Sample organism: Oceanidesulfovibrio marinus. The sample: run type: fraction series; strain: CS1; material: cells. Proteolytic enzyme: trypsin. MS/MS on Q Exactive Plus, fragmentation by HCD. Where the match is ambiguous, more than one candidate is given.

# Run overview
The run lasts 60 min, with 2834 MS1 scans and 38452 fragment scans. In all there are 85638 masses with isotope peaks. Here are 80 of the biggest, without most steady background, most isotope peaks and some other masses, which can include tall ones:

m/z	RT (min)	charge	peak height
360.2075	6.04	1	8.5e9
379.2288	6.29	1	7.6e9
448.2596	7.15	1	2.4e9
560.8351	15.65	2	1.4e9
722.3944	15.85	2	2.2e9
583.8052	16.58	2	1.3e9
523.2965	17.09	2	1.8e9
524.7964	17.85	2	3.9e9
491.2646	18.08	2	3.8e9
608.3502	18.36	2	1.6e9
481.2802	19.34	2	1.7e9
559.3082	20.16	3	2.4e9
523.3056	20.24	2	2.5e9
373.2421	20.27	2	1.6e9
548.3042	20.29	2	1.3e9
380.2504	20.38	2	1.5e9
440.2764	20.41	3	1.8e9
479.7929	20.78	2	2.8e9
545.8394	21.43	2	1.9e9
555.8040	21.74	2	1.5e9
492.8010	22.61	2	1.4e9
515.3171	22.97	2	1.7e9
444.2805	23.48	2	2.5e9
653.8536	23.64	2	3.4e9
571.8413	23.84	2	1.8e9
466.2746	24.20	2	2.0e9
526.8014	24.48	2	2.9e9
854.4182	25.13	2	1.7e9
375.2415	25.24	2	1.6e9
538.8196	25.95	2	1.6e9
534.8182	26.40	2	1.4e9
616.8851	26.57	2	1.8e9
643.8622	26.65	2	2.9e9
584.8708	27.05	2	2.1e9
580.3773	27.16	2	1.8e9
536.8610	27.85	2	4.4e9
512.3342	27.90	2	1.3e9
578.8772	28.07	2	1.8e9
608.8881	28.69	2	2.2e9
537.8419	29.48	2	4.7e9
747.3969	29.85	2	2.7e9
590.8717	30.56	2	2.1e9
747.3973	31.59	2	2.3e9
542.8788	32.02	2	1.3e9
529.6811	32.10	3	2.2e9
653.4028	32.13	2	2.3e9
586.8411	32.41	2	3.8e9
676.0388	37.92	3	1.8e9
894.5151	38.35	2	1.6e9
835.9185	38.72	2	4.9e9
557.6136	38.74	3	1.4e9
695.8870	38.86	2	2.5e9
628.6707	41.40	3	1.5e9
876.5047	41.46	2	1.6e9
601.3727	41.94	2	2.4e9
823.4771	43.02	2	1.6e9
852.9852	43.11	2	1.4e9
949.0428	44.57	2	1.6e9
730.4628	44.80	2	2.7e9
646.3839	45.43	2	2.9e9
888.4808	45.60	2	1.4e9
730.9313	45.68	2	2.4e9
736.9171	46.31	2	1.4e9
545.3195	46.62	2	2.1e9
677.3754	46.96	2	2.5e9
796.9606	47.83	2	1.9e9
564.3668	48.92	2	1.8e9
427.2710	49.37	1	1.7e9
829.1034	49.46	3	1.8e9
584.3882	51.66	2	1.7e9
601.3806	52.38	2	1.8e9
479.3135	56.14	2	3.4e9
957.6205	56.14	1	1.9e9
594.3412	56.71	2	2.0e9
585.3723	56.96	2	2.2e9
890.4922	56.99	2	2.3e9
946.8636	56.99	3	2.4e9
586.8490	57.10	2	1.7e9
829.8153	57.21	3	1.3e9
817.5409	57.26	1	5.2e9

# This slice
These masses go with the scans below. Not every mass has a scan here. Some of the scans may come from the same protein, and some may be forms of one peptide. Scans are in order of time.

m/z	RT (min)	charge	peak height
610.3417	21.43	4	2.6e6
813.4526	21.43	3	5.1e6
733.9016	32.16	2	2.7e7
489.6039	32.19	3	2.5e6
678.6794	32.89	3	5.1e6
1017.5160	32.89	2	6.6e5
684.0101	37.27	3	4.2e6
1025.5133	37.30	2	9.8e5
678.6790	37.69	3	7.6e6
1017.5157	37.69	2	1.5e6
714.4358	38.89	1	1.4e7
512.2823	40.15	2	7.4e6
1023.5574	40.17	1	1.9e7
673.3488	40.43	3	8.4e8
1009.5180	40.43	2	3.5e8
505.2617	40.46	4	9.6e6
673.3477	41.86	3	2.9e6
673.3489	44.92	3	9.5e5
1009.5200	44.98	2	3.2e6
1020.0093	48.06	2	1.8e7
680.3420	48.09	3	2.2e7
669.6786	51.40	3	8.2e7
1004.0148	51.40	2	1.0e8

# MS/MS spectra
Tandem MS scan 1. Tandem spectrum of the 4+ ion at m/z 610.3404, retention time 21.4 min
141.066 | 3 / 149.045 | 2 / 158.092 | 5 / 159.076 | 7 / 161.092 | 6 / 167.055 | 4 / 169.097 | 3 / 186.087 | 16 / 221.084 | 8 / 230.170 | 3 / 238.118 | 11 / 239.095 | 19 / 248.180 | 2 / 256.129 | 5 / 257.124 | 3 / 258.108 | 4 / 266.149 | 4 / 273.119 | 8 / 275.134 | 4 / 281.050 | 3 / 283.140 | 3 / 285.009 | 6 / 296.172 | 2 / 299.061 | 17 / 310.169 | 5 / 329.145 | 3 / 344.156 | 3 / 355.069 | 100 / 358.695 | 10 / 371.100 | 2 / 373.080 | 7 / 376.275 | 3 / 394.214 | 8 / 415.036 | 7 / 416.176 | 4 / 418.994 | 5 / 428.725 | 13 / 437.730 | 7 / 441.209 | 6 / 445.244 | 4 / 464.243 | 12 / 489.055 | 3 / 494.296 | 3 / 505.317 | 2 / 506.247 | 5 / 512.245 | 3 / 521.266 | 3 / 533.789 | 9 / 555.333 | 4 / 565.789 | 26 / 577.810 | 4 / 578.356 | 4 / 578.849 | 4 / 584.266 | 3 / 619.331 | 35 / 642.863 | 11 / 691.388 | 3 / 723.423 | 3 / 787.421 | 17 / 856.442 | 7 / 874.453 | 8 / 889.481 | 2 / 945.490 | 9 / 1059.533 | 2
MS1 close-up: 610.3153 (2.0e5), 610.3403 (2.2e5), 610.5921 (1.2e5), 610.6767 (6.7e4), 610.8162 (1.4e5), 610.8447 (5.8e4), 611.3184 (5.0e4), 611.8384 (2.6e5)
Peptide: (tmt)-K(tmt)EEAAPAEPPAPSAEEK(tmt)
How sure: 0.90
Alternative assignments: none
Source protein: Large-conductance mechanosensitive channel (mscL, A0A6P1ZFL6)
Peak labels: 230.17 (tag ion) | 376.28 (y1) | 445.24 (y6²⁺) | 494.30 (b5²⁺) | 505.32 (y2) | 577.81 (y9²⁺) | 642.86 (b8²⁺) | 691.39 (b9²⁺) | 889.48 (y6)
Probable second peptide in the scan: (tmt)-M(ox)ELPASANAA/2 at m/z 610.31, with 161.09 (y2) | 275.13 (y3) | 506.25 (b2) | 619.33 (b3) | 787.42 (b5) | 874.45 (b6) | 945.49 (b7) | 1059.53 (b8)

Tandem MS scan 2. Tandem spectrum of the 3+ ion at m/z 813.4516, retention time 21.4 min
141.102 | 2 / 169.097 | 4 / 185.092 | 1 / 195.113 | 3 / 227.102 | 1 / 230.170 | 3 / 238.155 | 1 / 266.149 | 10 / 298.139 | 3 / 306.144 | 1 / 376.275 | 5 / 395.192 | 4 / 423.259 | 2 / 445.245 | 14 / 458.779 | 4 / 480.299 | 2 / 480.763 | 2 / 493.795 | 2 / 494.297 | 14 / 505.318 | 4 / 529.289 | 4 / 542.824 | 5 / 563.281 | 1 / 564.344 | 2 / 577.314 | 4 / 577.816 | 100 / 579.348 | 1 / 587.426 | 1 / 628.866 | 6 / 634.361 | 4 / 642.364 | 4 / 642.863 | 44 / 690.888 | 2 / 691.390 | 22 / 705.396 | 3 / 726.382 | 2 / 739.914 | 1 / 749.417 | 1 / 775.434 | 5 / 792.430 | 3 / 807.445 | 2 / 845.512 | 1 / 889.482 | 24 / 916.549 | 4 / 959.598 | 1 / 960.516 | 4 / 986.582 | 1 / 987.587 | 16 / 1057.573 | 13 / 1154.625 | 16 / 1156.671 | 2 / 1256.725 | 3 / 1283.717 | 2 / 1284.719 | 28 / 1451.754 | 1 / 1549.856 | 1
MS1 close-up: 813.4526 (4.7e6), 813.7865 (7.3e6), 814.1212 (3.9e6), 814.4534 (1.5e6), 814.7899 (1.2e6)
The same neutral mass as scan 1, at another charge and at about the same time. Shared peaks include scan 1's b5²⁺, b8²⁺, b9²⁺, y1, y2, y6, y6²⁺ and y9²⁺.
Peptide: (tmt)-K(tmt)EEAAPAEPPAPSAEEK(tmt)
How sure: 0.99
Alternative assignments: none
Source protein: Large-conductance mechanosensitive channel (mscL, A0A6P1ZFL6)
Peak labels: 141.10 (internal-AP-CO) | 169.10 (internal-AP) | 185.09 (internal-PS) | 195.11 (internal-PP) | 227.10 (internal-EP) | 230.17 (tag ion) | 266.15 (internal-PPA) | 298.14 (internal-PAE) | 376.28 (y1) | 395.19 (internal-PAEP) | 423.26 (b3²⁺) | 445.25 (y6²⁺) | 458.78 (b4²⁺) | 480.76 (y7²⁺) | 494.30 (b5²⁺) | 505.32 (y2) | 529.29 (y8²⁺) | 542.82 (b6²⁺) | 563.28 (internal-PAEPPA) | 577.82 (y9²⁺) | 587.43 (b1) | 634.36 (y3) | 642.86 (b8²⁺) | 691.39 (b9²⁺) | 705.40 (y4) | 726.38 (y12²⁺) | 739.91 (b10²⁺) | 775.43 (b11²⁺) | 792.43 (y5) | 807.45 (precursor-H2O³⁺) | 845.51 (b3) | 889.48 (y6) | 916.55 (b4) | 959.60 (a5) | 960.52 (y7) | 987.59 (b5) | 1057.57 (y8) | 1154.63 (y9) | 1256.73 (a8) | 1284.72 (b8) | 1451.75 (y12) | 1549.86 (b11)

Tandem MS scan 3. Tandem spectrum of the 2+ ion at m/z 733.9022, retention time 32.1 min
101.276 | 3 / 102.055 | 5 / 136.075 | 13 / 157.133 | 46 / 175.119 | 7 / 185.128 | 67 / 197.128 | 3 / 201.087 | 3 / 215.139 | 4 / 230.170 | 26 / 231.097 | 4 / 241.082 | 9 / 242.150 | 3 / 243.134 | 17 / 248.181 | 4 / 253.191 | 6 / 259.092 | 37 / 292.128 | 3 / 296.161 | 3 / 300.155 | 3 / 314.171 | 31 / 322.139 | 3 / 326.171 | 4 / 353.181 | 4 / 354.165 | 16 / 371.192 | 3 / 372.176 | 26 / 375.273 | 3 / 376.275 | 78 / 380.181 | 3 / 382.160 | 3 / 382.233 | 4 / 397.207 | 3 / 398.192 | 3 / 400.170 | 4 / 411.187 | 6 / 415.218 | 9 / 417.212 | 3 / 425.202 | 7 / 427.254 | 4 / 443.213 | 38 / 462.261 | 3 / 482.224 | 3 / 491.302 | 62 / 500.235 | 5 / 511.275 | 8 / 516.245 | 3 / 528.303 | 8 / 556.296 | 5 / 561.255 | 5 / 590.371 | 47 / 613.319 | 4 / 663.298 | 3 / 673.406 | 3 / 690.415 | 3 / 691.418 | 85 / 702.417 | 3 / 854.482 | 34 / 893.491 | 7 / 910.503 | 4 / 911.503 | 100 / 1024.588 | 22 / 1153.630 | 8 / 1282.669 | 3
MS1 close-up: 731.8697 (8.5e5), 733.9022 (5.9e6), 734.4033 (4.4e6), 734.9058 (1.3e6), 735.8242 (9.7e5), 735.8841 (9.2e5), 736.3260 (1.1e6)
Peptide: ALEELGYTVDK(tmt)
How sure: 0.99
Alternative assignments: none
Source protein: Glycine betaine/L-proline ABC transporter substrate-binding protein ProX (proX, A0A6P1ZF96)
Peak labels: 102.06 (imm. E) | 136.08 (imm. Y) | 157.13 (a2) | 185.13 (b2) | 215.14 (internal-LE-CO) | 230.17 (tag ion) | 231.10 (internal-EE-CO) | 241.08 (internal-EE-H2O) | 243.13 (internal-LE) | 259.09 (internal-EE) | 296.16 (b3-H2O) | 300.16 (internal-ELG) | 314.17 (b3) | 322.14 (internal-GYT) | 354.17 (internal-LEE-H2O) | 372.18 (internal-LEE) | 376.28 (y1) | 415.22 (a4) | 425.20 (b4-H2O) | 443.21 (b4) | 491.30 (y2) | 528.30 (a5) | 556.30 (b5) | 590.37 (y3) | 613.32 (b6) | 673.41 (y4-H2O) | 691.42 (y4) | 854.48 (y5) | 893.49 (y6-H2O) | 911.50 (y6) | 1024.59 (y7) | 1153.63 (y8) | 1282.67 (y9)

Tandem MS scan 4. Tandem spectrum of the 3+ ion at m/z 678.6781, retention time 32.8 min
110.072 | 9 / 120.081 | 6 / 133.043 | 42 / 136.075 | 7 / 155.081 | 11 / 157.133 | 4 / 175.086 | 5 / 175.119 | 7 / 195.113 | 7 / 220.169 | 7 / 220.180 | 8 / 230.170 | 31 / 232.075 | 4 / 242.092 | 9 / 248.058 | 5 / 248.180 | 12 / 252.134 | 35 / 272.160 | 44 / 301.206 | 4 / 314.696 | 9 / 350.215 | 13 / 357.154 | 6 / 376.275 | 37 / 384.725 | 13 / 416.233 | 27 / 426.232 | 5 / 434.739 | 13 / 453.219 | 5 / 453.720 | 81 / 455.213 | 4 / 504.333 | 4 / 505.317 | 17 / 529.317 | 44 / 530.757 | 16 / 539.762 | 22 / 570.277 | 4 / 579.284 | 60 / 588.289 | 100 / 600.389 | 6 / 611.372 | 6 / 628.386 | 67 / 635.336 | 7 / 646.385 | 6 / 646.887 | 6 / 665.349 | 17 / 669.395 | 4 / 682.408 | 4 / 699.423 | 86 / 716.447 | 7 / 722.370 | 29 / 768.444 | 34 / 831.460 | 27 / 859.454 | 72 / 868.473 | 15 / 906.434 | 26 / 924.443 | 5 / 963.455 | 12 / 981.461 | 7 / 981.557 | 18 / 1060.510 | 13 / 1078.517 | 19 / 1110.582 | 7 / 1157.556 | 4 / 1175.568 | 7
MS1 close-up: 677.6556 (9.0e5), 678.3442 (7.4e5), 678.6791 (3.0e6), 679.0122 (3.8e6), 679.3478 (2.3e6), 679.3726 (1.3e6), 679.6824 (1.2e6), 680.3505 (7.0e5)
Peptide: (tmt)-ADLVAC(cam)PPGW(ox)GC(cam)EK(tmt)
How sure: 0.90
Alternative assignments: none
Source protein: Glycine betaine/L-proline ABC transporter substrate-binding protein ProX (proX, A0A6P1ZF96)
Peak labels: 133.04 (imm. C(cam)) | 155.08 (internal-PG) | 195.11 (internal-PP) | 230.17 (tag ion) | 232.08 (internal-AC(cam)) | 252.13 (internal-PPG) | 301.21 (b1) | 357.15 (internal-PGW(ox)) | 376.28 (y1) | 416.23 (b2) | 453.72 (y5-H2O²⁺) | 505.32 (y2) | 529.32 (b3) | 530.76 (y7-H2O²⁺) | 539.76 (y7²⁺) | 579.28 (y8-H2O²⁺) | 588.29 (y8²⁺) | 600.39 (a4) | 628.39 (b4) | 665.35 (y3) | 699.42 (b5) | 722.37 (y4) | 831.46 (a6) | 859.45 (b6) | 906.43 (y5-H2O) | 924.44 (y5) | 963.46 (y6-H2O) | 981.46 (y6) | 1060.51 (y7-H2O) | 1078.52 (y7) | 1110.58 (b9) | 1157.56 (y8-H2O) | 1175.57 (y8)

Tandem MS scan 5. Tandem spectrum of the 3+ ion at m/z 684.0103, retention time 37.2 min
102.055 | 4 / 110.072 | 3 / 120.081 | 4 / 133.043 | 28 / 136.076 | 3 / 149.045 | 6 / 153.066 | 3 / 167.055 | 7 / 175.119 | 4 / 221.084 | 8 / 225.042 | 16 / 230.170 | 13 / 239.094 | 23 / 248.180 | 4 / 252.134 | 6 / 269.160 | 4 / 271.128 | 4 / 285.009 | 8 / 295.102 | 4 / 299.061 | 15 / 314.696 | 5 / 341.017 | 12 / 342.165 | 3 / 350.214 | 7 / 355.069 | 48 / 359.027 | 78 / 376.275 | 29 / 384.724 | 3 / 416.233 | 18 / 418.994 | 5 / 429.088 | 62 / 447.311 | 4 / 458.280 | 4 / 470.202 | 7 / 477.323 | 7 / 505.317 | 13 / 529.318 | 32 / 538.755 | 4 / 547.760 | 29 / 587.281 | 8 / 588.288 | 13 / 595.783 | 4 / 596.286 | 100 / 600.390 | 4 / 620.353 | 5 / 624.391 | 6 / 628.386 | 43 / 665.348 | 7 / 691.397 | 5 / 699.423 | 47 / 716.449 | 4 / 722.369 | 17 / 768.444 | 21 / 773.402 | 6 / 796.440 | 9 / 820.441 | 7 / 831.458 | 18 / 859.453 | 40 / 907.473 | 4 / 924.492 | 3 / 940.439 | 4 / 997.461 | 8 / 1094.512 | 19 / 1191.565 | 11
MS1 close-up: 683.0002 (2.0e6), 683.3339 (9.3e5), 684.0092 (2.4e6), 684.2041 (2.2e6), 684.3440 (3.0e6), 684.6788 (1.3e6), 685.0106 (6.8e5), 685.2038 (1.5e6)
Against scan 4, the neutral mass is about 16.00 Da heavier. The peaks in common include that scan's b3, b4, b5, b6, y1, y2, y3 and y4. Moved by the same mass, divided by the ion's charge: that scan's y5 to 940.44, y6 to 997.46, y7 to 1094.51, y7²⁺ to 547.76, y8 to 1191.57.
Peptide: (tmt)-ADLVAC(cam)PPGW(diox)GC(cam)EK(tmt)
How sure: 0.90
Alternative assignments: none
Source protein: Glycine betaine/L-proline ABC transporter substrate-binding protein ProX (proX, A0A6P1ZF96)
Peak labels: 102.06 (imm. E) | 133.04 (imm. C(cam)) | 230.17 (tag ion) | 252.13 (internal-PPG) | 376.28 (y1) | 416.23 (b2) | 470.20 (internal-PPGW(diox)) | 505.32 (y2) | 529.32 (b3) | 538.76 (y7-H2O²⁺) | 547.76 (y7²⁺) | 587.28 (y8-H2O²⁺) | 596.29 (y8²⁺) | 600.39 (a4) | 628.39 (b4) | 665.35 (y3) | 699.42 (b5) | 722.37 (y4) | 831.46 (a6) | 859.45 (b6) | 940.44 (y5) | 997.46 (y6) | 1094.51 (y7) | 1191.57 (y8)

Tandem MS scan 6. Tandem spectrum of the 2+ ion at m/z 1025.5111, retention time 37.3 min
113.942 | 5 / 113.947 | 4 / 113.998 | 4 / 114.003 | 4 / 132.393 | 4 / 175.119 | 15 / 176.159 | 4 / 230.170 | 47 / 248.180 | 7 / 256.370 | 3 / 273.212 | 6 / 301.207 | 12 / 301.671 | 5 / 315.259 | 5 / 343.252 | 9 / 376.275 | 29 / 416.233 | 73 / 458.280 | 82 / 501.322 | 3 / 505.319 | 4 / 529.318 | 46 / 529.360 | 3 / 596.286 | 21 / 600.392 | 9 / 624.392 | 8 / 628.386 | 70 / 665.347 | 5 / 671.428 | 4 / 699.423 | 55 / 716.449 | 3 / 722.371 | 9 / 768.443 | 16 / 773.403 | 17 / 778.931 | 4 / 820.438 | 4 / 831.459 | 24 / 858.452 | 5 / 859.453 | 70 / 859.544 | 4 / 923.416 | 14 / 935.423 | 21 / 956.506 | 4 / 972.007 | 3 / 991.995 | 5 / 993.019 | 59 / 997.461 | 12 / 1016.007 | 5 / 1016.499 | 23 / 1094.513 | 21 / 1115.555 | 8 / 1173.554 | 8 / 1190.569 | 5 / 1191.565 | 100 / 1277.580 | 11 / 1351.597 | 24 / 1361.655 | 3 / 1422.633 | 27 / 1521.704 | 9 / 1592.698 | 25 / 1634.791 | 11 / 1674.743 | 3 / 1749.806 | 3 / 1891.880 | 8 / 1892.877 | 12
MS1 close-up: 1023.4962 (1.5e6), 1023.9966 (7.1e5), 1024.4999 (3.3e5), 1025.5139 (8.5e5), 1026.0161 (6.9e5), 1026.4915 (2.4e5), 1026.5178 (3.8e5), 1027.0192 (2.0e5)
Same neutral mass as scan 5, in a different charge state and at about the same time. Shared peaks include scan 5's y1, y2, y3, y4, y6, y7, y8 and y8²⁺.
Peptide: (tmt)-ADLVAC(cam)PPGW(diox)GC(cam)EK(tmt)
How sure: 0.90
Alternative assignments: none
Source protein: Glycine betaine/L-proline ABC transporter substrate-binding protein ProX (proX, A0A6P1ZF96)
Peak labels: 230.17 (tag ion) | 273.21 (a1) | 301.21 (b1) | 376.28 (y1) | 416.23 (b2) | 501.32 (a3) | 505.32 (y2) | 529.32 (b3) | 596.29 (y8²⁺) | 600.39 (a4) | 628.39 (b4) | 665.35 (y3) | 671.43 (a5) | 699.42 (b5) | 722.37 (y4) | 831.46 (a6) | 859.45 (b6) | 923.42 (y5-NH3) | 956.51 (b7) | 997.46 (y6) | 1016.50 (precursor-H2O²⁺) | 1094.51 (y7) | 1173.55 (y8-H2O) | 1191.57 (y8) | 1351.60 (y9) | 1422.63 (y10) | 1521.70 (y11) | 1634.79 (y12) | 1674.74 (b13) | 1749.81 (y13)

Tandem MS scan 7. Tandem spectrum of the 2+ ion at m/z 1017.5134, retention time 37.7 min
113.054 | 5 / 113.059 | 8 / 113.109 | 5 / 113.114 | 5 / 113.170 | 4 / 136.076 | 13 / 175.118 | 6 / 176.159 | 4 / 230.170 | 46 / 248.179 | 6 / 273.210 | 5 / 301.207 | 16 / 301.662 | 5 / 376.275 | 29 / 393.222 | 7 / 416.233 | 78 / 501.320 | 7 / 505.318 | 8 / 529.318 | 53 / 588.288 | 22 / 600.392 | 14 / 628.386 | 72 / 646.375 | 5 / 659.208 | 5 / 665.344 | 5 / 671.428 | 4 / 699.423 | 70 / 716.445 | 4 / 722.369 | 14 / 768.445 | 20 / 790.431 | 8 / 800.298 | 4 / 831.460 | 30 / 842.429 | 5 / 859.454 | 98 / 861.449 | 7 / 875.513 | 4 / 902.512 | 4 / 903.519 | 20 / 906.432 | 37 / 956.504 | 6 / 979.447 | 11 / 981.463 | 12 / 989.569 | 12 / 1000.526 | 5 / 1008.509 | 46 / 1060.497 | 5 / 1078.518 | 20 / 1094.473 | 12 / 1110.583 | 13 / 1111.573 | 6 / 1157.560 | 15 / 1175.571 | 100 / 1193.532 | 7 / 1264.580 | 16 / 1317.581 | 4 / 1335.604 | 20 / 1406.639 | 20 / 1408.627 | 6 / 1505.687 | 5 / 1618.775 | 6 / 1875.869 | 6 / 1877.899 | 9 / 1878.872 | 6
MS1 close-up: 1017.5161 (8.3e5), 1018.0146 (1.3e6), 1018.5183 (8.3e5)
Same neutral mass as scan 4, in a different charge state, but 5 min later. Recurring here: that scan's y1, y2, y3, y4, y6, y7, y8 and y8²⁺.
Peptide: (tmt)-ADLVAC(cam)PPGW(ox)GC(cam)EK(tmt)
How sure: 0.90
Alternative assignments: none
Source protein: Glycine betaine/L-proline ABC transporter substrate-binding protein ProX (proX, A0A6P1ZF96)
Peak labels: 230.17 (tag ion) | 273.21 (a1) | 301.21 (b1) | 376.28 (y1) | 416.23 (b2) | 501.32 (a3) | 505.32 (y2) | 529.32 (b3) | 588.29 (y8²⁺) | 600.39 (a4) | 628.39 (b4) | 665.34 (y3) | 671.43 (a5) | 699.42 (b5) | 722.37 (y4) | 831.46 (a6) | 859.45 (b6) | 906.43 (y5-H2O) | 956.50 (b7) | 981.46 (y6) | 1008.51 (precursor-H2O²⁺) | 1078.52 (y7) | 1110.58 (b9) | 1157.56 (y8-H2O) | 1175.57 (y8) | 1317.58 (y9-H2O) | 1335.60 (y9) | 1406.64 (y10) | 1618.78 (y12)

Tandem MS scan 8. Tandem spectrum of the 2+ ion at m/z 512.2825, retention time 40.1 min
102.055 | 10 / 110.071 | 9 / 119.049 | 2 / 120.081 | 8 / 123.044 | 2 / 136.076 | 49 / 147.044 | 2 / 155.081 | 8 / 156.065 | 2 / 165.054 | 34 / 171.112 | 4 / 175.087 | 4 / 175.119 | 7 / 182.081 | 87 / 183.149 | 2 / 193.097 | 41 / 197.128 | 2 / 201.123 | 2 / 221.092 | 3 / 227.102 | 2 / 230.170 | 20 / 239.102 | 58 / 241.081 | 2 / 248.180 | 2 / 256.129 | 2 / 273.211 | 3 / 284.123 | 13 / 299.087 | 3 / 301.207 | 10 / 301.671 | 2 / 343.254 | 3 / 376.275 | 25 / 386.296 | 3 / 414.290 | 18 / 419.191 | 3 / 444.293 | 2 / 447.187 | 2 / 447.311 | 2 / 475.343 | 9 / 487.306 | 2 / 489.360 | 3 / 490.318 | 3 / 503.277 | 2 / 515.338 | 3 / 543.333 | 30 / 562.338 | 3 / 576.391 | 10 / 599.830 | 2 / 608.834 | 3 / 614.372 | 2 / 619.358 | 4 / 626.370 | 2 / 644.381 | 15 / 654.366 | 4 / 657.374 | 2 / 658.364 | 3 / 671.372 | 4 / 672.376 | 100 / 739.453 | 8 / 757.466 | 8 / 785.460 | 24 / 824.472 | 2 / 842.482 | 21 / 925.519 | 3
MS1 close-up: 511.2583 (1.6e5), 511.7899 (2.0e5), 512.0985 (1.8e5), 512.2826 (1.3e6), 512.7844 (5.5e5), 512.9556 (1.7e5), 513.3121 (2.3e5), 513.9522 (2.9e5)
Peptide: (tmt)-ALEELGY
How sure: 0.99
Alternative assignments: none
Source protein: Glycine betaine/L-proline ABC transporter substrate-binding protein ProX (proX, A0A6P1ZF96)
Peak labels: 102.06 (imm. E) | 136.08 (imm. Y) | 171.11 (internal-LG) | 182.08 (y1) | 221.09 (y2-H2O) | 230.17 (tag ion) | 239.10 (y2) | 273.21 (a1) | 301.21 (b1) | 386.30 (a2) | 414.29 (b2) | 503.28 (precursor-H2O²⁺) | 515.34 (a3) | 543.33 (b3) | 644.38 (a4) | 654.37 (b4-H2O) | 672.38 (b4) | 757.47 (a5) | 785.46 (b5) | 824.47 (b6-H2O) | 842.48 (b6)

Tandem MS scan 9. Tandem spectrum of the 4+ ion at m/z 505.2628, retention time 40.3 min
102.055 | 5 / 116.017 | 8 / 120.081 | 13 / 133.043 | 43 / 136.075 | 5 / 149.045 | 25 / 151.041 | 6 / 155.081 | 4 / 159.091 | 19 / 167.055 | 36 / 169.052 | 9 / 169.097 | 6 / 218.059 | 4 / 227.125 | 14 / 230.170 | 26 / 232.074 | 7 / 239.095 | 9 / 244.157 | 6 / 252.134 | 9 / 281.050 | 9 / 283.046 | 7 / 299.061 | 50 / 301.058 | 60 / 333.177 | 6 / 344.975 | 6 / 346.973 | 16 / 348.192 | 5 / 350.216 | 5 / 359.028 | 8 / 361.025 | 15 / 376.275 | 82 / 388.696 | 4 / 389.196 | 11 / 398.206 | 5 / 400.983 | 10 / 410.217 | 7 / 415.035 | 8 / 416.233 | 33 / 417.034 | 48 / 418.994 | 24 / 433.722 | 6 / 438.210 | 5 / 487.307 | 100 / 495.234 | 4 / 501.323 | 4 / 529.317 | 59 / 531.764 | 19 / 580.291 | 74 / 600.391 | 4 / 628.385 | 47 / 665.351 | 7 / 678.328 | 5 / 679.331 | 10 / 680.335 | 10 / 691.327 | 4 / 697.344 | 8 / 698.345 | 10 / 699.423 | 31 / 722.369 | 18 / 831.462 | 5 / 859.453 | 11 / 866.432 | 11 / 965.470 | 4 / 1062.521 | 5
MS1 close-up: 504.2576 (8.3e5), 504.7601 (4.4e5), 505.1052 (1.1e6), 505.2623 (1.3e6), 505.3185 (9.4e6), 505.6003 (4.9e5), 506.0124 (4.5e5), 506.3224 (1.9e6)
Against scan 7, the neutral mass is about 15.99 Da lighter. Shared peaks include that scan's b2, b3, b4, b5, b6, y1, y3 and y4. Shifted by that mass, divided by the ion's charge: that scan's y6 to 965.47, y7 to 1062.52, y8²⁺ to 580.29.
Peptide: (tmt)-ADLVAC(cam)PPGWGC(cam)EK(tmt)
How sure: 0.99
Alternative assignments: none
Source protein: Glycine betaine/L-proline ABC transporter substrate-binding protein ProX (proX, A0A6P1ZF96)
Peak labels: 102.06 (imm. E) | 133.04 (imm. C(cam)) | 155.08 (internal-PG) | 159.09 (imm. W) | 218.06 (internal-GC(cam)) | 230.17 (tag ion) | 232.07 (internal-AC(cam)) | 244.16 (y2-H2O²⁺) | 252.13 (internal-PPG) | 333.18 (y3²⁺) | 376.28 (y1) | 416.23 (b2) | 438.21 (internal-PPGW) | 487.31 (y2-H2O) | 495.23 (internal-PPGWG) | 501.32 (a3) | 529.32 (b3) | 531.76 (y7²⁺) | 580.29 (y8²⁺) | 600.39 (a4) | 628.39 (b4) | 665.35 (y3) | 699.42 (b5) | 722.37 (y4) | 831.46 (a6) | 859.45 (b6) | 965.47 (y6) | 1062.52 (y7)

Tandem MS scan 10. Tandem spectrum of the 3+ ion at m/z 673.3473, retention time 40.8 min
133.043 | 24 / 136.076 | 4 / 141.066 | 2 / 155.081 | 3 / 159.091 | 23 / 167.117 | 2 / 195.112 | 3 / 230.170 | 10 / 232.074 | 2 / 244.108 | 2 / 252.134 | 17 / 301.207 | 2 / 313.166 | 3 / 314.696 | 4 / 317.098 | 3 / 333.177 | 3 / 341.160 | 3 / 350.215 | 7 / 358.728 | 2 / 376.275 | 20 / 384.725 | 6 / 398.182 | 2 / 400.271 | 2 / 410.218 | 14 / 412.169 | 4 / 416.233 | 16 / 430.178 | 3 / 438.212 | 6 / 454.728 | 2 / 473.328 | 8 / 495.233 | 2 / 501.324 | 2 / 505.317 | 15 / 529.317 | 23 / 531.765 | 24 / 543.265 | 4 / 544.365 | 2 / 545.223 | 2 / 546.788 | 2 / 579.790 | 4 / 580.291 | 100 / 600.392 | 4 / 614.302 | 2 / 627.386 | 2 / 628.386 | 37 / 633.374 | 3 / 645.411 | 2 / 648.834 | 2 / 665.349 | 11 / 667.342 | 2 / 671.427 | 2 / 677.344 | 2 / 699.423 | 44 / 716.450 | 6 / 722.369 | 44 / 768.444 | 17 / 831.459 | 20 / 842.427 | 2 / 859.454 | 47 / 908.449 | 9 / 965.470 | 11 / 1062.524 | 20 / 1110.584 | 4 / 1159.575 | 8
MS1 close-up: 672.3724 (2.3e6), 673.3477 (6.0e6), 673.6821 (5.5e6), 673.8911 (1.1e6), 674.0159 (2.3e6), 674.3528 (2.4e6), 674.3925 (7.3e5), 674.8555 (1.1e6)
Same neutral mass as scan 9, at another charge and at about the same time. The peaks in common include scan 9's y1, y3, y3²⁺, y4, y6, y7, y7²⁺ and y8²⁺.
Peptide: (tmt)-ADLVAC(cam)PPGWGC(cam)EK(tmt)
How sure: 0.99
Alternative assignments: none
Source protein: Glycine betaine/L-proline ABC transporter substrate-binding protein ProX (proX, A0A6P1ZF96)
Peak labels: 133.04 (imm. C(cam)) | 155.08 (internal-PG) | 159.09 (imm. W) | 167.12 (internal-PP-CO) | 195.11 (internal-PP) | 230.17 (tag ion) | 232.07 (internal-AC(cam)) | 244.11 (internal-GW) | 252.13 (internal-PPG) | 301.21 (b1) | 333.18 (y3²⁺) | 341.16 (internal-PGW) | 376.28 (y1) | 398.18 (internal-PGWG) | 416.23 (b2) | 438.21 (internal-PPGW) | 454.73 (y5²⁺) | 495.23 (internal-PPGWG) | 501.32 (a3) | 505.32 (y2) | 529.32 (b3) | 531.77 (y7²⁺) | 580.29 (y8²⁺) | 600.39 (a4) | 628.39 (b4) | 665.35 (y3) | 667.34 (precursor-H2O³⁺) | 671.43 (a5) | 699.42 (b5) | 722.37 (y4) | 831.46 (a6) | 859.45 (b6) | 908.45 (y5) | 965.47 (y6) | 1062.52 (y7) | 1110.58 (b9) | 1159.58 (y8)

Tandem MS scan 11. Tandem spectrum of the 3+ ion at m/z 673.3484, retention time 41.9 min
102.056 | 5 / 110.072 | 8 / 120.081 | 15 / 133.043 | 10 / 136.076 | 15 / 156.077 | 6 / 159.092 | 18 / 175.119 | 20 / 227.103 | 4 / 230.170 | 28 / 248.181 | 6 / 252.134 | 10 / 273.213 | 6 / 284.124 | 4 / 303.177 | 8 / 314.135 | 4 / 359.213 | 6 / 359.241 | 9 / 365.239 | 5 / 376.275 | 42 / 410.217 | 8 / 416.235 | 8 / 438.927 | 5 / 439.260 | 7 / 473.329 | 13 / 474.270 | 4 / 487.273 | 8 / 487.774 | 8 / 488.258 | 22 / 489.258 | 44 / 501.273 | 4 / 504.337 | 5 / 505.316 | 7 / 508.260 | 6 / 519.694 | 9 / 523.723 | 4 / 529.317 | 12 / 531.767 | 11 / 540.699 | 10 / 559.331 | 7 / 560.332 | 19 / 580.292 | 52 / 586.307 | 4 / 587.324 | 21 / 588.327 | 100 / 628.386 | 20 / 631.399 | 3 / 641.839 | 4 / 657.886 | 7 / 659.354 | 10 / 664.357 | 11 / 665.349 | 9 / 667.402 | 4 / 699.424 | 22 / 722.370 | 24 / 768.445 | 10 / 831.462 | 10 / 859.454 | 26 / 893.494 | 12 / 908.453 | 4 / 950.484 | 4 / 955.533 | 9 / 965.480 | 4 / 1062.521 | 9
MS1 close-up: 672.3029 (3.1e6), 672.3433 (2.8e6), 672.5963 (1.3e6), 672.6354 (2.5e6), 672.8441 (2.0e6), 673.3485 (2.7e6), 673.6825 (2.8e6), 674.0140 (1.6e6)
The same neutral mass as scan 9, in a different charge state, but 2 min later. The peaks in common include scan 9's b6, y1, y3, y4, y6, y7, y7²⁺ and y8²⁺.
Peptide: (tmt)-ADLVAC(cam)PPGWGC(cam)EK(tmt)
How sure: 0.99
Alternative assignments: none
Source protein: Glycine betaine/L-proline ABC transporter substrate-binding protein ProX (proX, A0A6P1ZF96)
Peak labels: 102.06 (imm. E) | 133.04 (imm. C(cam)) | 159.09 (imm. W) | 230.17 (tag ion) | 252.13 (internal-PPG) | 273.21 (a1) | 376.28 (y1) | 416.24 (b2) | 505.32 (y2) | 529.32 (b3) | 531.77 (y7²⁺) | 580.29 (y8²⁺) | 628.39 (b4) | 665.35 (y3) | 699.42 (b5) | 722.37 (y4) | 831.46 (a6) | 859.45 (b6) | 908.45 (y5) | 965.48 (y6) | 1062.52 (y7)

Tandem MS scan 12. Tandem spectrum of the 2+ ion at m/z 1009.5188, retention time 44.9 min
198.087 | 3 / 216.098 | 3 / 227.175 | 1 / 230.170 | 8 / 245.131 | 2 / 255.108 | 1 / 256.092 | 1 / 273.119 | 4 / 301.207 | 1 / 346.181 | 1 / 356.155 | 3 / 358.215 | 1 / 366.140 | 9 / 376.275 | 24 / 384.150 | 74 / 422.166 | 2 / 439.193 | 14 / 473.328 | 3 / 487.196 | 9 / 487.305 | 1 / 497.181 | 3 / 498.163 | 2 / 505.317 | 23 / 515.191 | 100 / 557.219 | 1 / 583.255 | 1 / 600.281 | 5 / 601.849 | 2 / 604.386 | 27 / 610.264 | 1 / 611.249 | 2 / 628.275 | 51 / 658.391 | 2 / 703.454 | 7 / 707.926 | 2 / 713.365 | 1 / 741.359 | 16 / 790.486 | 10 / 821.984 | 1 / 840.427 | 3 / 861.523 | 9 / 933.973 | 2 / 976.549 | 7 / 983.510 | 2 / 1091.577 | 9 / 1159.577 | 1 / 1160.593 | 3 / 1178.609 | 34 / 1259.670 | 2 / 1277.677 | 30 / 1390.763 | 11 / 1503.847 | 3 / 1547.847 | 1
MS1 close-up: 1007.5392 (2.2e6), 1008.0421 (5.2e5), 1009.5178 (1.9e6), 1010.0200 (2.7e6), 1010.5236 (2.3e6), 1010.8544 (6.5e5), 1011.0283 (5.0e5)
The same neutral mass as scan 10, at another charge, but 4 min later. The peaks in common include that scan's b1, y1, y2 and y8.
Peptide: (tmt)-ADLVAC(cam)PPGWGC(cam)EK(tmt)
How sure: 0.90
Alternative assignments: none
Source protein: Glycine betaine/L-proline ABC transporter substrate-binding protein ProX (proX, A0A6P1ZF96)
Peak labels: 230.17 (tag ion) | 301.21 (b1) | 376.28 (y1) | 487.31 (y2-H2O) | 505.32 (y2) | 1159.58 (y8)

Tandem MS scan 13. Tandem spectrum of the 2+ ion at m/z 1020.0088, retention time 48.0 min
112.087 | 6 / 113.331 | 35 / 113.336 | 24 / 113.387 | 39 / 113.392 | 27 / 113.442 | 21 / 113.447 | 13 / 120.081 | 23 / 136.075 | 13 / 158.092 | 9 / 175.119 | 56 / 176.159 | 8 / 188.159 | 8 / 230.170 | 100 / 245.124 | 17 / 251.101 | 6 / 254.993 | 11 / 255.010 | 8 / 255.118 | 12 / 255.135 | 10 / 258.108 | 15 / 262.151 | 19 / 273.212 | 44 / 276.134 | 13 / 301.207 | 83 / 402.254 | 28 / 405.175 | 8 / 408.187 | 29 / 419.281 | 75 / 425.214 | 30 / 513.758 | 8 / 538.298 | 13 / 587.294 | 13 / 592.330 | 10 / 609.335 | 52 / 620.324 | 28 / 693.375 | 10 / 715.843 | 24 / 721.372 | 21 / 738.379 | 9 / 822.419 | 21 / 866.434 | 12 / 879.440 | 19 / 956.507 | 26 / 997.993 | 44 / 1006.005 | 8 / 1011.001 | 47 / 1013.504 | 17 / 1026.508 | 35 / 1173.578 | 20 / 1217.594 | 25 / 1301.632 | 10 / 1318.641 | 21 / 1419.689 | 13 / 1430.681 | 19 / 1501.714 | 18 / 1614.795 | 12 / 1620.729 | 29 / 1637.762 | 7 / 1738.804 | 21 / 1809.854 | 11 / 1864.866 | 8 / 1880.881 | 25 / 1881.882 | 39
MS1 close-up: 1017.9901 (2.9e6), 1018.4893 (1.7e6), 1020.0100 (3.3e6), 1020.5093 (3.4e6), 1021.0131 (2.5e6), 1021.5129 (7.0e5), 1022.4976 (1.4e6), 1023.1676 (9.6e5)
Peptide: (tmt)-ATW(diox)TTGFFQEAIYSR
How sure: 0.90
Alternative assignments: none
Source protein: Glycine betaine/L-proline ABC transporter substrate-binding protein ProX (proX, A0A6P1ZF96)
Peak labels: 112.09 (imm. R-NH3) | 120.08 (imm. F) | 136.08 (imm. Y) | 158.09 (y1-NH3) | 175.12 (y1) | 230.17 (tag ion) | 245.12 (y2-NH3) | 251.10 (internal-YS) | 258.11 (internal-QE) | 262.15 (y2) | 273.21 (a1) | 276.13 (internal-FQ) | 301.21 (b1) | 402.25 (b2) | 405.18 (internal-FQE) | 408.19 (y3-NH3) | 425.21 (y3) | 538.30 (y4) | 592.33 (a3) | 609.34 (y5) | 620.32 (b3) | 693.38 (a4) | 721.37 (b4) | 738.38 (y6) | 822.42 (b5) | 866.43 (y7) | 879.44 (b6) | 1011.00 (precursor-H2O²⁺) | 1013.50 (y8) | 1026.51 (b7) | 1173.58 (b8) | 1217.59 (y10) | 1301.63 (b9) | 1318.64 (y11) | 1419.69 (y12) | 1430.68 (b10) | 1501.71 (b11) | 1614.80 (b12) | 1620.73 (y13-NH3) | 1637.76 (y13) | 1738.80 (y14)

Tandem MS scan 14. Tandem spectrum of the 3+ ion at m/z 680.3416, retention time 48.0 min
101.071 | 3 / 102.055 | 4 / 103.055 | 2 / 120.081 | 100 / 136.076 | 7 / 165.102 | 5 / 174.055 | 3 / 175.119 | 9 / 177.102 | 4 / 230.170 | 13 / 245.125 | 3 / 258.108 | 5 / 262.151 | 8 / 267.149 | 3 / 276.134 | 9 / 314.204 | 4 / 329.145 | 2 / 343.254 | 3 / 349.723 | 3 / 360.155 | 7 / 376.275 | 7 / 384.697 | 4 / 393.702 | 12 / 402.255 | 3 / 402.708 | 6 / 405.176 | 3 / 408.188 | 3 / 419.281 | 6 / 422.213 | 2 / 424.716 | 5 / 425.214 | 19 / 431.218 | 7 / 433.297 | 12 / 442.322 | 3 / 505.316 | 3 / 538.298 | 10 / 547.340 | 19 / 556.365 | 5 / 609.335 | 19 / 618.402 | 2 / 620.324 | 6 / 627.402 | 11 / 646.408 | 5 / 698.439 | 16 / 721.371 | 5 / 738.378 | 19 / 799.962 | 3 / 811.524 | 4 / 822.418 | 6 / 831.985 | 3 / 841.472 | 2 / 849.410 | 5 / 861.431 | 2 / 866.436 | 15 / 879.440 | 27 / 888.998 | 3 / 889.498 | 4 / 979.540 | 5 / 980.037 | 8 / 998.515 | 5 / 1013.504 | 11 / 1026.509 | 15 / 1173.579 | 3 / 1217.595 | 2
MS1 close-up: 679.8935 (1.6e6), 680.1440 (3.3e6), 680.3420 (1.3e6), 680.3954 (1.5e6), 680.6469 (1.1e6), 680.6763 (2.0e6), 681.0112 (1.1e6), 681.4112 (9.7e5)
The same neutral mass as scan 13, in a different charge state and at about the same time. Shared peaks include that scan's y2, y3, y4, y5, y6, y7, y8 and y10.
Peptide: (tmt)-ATW(diox)TTGFFQEAIYSR
How sure: 0.90
Alternative assignments: none
Source protein: Glycine betaine/L-proline ABC transporter substrate-binding protein ProX (proX, A0A6P1ZF96)
Peak labels: 101.07 (imm. Q) | 102.06 (imm. E) | 120.08 (imm. F) | 136.08 (imm. Y) | 175.12 (y1) | 230.17 (tag ion) | 245.13 (y2-NH3) | 258.11 (internal-QE) | 262.15 (y2) | 276.13 (internal-FQ) | 329.15 (internal-QEA) | 402.26 (b2) | 405.18 (internal-FQE) | 408.19 (y3-NH3) | 424.72 (y7-H2O²⁺) | 425.21 (y3) | 538.30 (y4) | 609.34 (y5) | 620.32 (b3) | 721.37 (b4) | 738.38 (y6) | 822.42 (b5) | 849.41 (y7-NH3) | 861.43 (b6-H2O) | 866.44 (y7) | 879.44 (b6) | 998.52 (a7) | 1013.50 (y8) | 1026.51 (b7) | 1173.58 (b8) | 1217.60 (y10)

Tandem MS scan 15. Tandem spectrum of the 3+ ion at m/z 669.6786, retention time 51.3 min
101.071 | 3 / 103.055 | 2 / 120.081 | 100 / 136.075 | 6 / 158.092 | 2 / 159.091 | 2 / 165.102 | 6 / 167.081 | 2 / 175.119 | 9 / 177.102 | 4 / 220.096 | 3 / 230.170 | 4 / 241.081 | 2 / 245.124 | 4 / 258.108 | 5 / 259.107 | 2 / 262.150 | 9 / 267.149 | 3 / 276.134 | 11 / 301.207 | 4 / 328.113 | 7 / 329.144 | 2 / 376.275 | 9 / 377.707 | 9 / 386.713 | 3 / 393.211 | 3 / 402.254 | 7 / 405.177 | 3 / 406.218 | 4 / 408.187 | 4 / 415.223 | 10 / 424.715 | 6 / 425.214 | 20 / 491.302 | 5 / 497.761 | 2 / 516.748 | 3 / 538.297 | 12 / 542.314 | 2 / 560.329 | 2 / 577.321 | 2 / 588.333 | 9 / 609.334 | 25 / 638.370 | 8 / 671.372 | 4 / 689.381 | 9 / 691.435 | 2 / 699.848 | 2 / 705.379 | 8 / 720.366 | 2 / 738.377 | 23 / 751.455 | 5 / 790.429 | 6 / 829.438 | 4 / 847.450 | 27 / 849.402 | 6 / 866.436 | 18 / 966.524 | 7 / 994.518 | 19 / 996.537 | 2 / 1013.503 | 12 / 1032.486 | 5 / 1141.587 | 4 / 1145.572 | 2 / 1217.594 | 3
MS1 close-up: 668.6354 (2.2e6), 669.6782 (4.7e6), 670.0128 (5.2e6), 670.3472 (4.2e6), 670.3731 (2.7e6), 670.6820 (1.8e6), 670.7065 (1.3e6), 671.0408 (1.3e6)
Against scan 14, the neutral mass is about 31.99 Da lighter. Recurring here: that scan's y2, y3, y4, y5, y6, y7, y8 and y10. Moved by the same mass: scan 14's b3 to 588.33, b4 to 689.38, b5 to 790.43, b6 to 847.45, b7 to 994.52.
Peptide: (tmt)-ATWTTGFFQEAIYSR
How sure: 0.99
Alternative assignments: none
Source protein: Glycine betaine/L-proline ABC transporter substrate-binding protein ProX (proX, A0A6P1ZF96)
Peak labels: 101.07 (imm. Q) | 120.08 (imm. F) | 136.08 (imm. Y) | 158.09 (y1-NH3) | 159.09 (imm. W) | 175.12 (y1) | 230.17 (tag ion) | 245.12 (y2-NH3) | 258.11 (internal-QE) | 262.15 (y2) | 276.13 (internal-FQ) | 301.21 (b1) | 329.14 (internal-QEA) | 402.25 (b2) | 405.18 (internal-FQE) | 408.19 (y3-NH3) | 424.72 (y7-H2O²⁺) | 425.21 (y3) | 538.30 (y4) | 588.33 (b3) | 609.33 (y5) | 671.37 (b4-H2O) | 689.38 (b4) | 720.37 (y6-H2O) | 738.38 (y6) | 790.43 (b5) | 829.44 (b6-H2O) | 847.45 (b6) | 849.40 (y7-NH3) | 866.44 (y7) | 966.52 (a7) | 994.52 (b7) | 1013.50 (y8) | 1141.59 (b8) | 1217.59 (y10)
Probable second peptide in the scan: (tmt)-SLM(ox)QPDDLILFDK(tmt)/3 at m/z 670.37, with 376.28 (y1) | 491.30 (y2) | 577.32 (b3) | 638.37 (y3) | 705.38 (b4) | 751.46 (y4) | 1032.49 (b7) | 1145.57 (b8)

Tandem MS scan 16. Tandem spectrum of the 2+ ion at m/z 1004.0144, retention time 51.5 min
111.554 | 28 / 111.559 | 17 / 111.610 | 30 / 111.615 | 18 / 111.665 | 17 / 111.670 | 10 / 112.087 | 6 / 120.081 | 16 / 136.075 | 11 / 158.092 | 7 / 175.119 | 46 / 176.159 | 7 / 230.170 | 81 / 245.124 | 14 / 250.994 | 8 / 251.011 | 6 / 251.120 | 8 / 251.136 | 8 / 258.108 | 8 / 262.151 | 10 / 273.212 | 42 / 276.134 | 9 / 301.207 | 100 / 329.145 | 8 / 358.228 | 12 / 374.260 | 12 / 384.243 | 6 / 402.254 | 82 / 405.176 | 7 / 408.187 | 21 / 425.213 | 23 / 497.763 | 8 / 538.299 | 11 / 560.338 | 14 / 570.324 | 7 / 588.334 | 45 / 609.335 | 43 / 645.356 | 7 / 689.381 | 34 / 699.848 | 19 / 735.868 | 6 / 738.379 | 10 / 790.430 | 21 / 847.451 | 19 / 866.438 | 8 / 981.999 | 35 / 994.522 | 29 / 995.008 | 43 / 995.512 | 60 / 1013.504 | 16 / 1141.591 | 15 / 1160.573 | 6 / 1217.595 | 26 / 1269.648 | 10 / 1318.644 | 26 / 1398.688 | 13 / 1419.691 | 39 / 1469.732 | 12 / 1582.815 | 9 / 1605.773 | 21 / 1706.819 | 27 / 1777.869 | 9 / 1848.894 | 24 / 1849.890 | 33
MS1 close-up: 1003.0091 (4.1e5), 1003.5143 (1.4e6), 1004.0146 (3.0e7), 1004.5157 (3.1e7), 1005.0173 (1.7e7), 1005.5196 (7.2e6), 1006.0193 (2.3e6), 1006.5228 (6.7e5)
Same neutral mass as scan 15, at another charge and at about the same time. Recurring here: scan 15's y2, y3, y4, y5, y6, y7, y8 and y10.
Peptide: (tmt)-ATWTTGFFQEAIYSR
How sure: 0.99
Alternative assignments: none
Source protein: Glycine betaine/L-proline ABC transporter substrate-binding protein ProX (proX, A0A6P1ZF96)
Peak labels: 112.09 (imm. R-NH3) | 120.08 (imm. F) | 136.08 (imm. Y) | 158.09 (y1-NH3) | 175.12 (y1) | 230.17 (tag ion) | 245.12 (y2-NH3) | 258.11 (internal-QE) | 262.15 (y2) | 273.21 (a1) | 276.13 (internal-FQ) | 301.21 (b1) | 329.15 (internal-QEA) | 374.26 (a2) | 384.24 (b2-H2O) | 402.25 (b2) | 405.18 (internal-FQE) | 408.19 (y3-NH3) | 425.21 (y3) | 538.30 (y4) | 560.34 (a3) | 570.32 (b3-H2O) | 588.33 (b3) | 609.34 (y5) | 689.38 (b4) | 738.38 (y6) | 790.43 (b5) | 847.45 (b6) | 866.44 (y7) | 994.52 (b7) | 995.01 (precursor-H2O²⁺) | 995.51 (precursor-H2O²⁺ iso1) | 1013.50 (y8) | 1141.59 (b8) | 1160.57 (y9) | 1217.60 (y10) | 1269.65 (b9) | 1318.64 (y11) | 1398.69 (b10) | 1419.69 (y12) | 1469.73 (b11) | 1582.82 (b12) | 1605.77 (y13) | 1706.82 (y14)

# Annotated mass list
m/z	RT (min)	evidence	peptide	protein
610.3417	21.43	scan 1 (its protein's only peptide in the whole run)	(tmt)-K(tmt)EEAAPAEPPAPSAEEK(tmt)	mscL (rests on one peptide)
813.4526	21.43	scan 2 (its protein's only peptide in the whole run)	(tmt)-K(tmt)EEAAPAEPPAPSAEEK(tmt)	mscL (rests on one peptide)
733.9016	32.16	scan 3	ALEELGYTVDK(tmt)	proX
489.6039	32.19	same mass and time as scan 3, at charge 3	ALEELGYTVDK(tmt)	proX
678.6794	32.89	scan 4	(tmt)-ADLVAC(cam)PPGW(ox)GC(cam)EK(tmt)	proX
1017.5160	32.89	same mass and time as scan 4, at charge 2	(tmt)-ADLVAC(cam)PPGW(ox)GC(cam)EK(tmt)	proX
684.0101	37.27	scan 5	(tmt)-ADLVAC(cam)PPGW(diox)GC(cam)EK(tmt)	proX
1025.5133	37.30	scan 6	(tmt)-ADLVAC(cam)PPGW(diox)GC(cam)EK(tmt)	proX
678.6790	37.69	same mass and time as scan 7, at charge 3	(tmt)-ADLVAC(cam)PPGW(ox)GC(cam)EK(tmt)	proX
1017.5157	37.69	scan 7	(tmt)-ADLVAC(cam)PPGW(ox)GC(cam)EK(tmt)	proX
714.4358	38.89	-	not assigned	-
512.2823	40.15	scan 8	(tmt)-ALEELGY	proX
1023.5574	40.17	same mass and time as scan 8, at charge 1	(tmt)-ALEELGY	proX
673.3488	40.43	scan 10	(tmt)-ADLVAC(cam)PPGWGC(cam)EK(tmt)	proX
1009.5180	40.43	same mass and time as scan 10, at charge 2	(tmt)-ADLVAC(cam)PPGWGC(cam)EK(tmt)	proX
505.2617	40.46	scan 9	(tmt)-ADLVAC(cam)PPGWGC(cam)EK(tmt)	proX
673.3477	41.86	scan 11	(tmt)-ADLVAC(cam)PPGWGC(cam)EK(tmt)	proX
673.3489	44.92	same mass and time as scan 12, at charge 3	(tmt)-ADLVAC(cam)PPGWGC(cam)EK(tmt)	proX
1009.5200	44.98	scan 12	(tmt)-ADLVAC(cam)PPGWGC(cam)EK(tmt)	proX
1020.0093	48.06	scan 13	(tmt)-ATW(diox)TTGFFQEAIYSR	proX
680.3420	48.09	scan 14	(tmt)-ATW(diox)TTGFFQEAIYSR	proX
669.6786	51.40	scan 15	(tmt)-ATWTTGFFQEAIYSR	proX
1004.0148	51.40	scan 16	(tmt)-ATWTTGFFQEAIYSR	proX

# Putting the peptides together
- Scans 3, 4, 5, 6, 7, 8, 9, 10, 11, 12, 13, 14, 15 and 16: 4 peptides of Glycine betaine/L-proline ABC transporter substrate-binding protein ProX (proX, A0A6P1ZF96). These scans cover residues 39-64 and 155-168 of its 343 residues.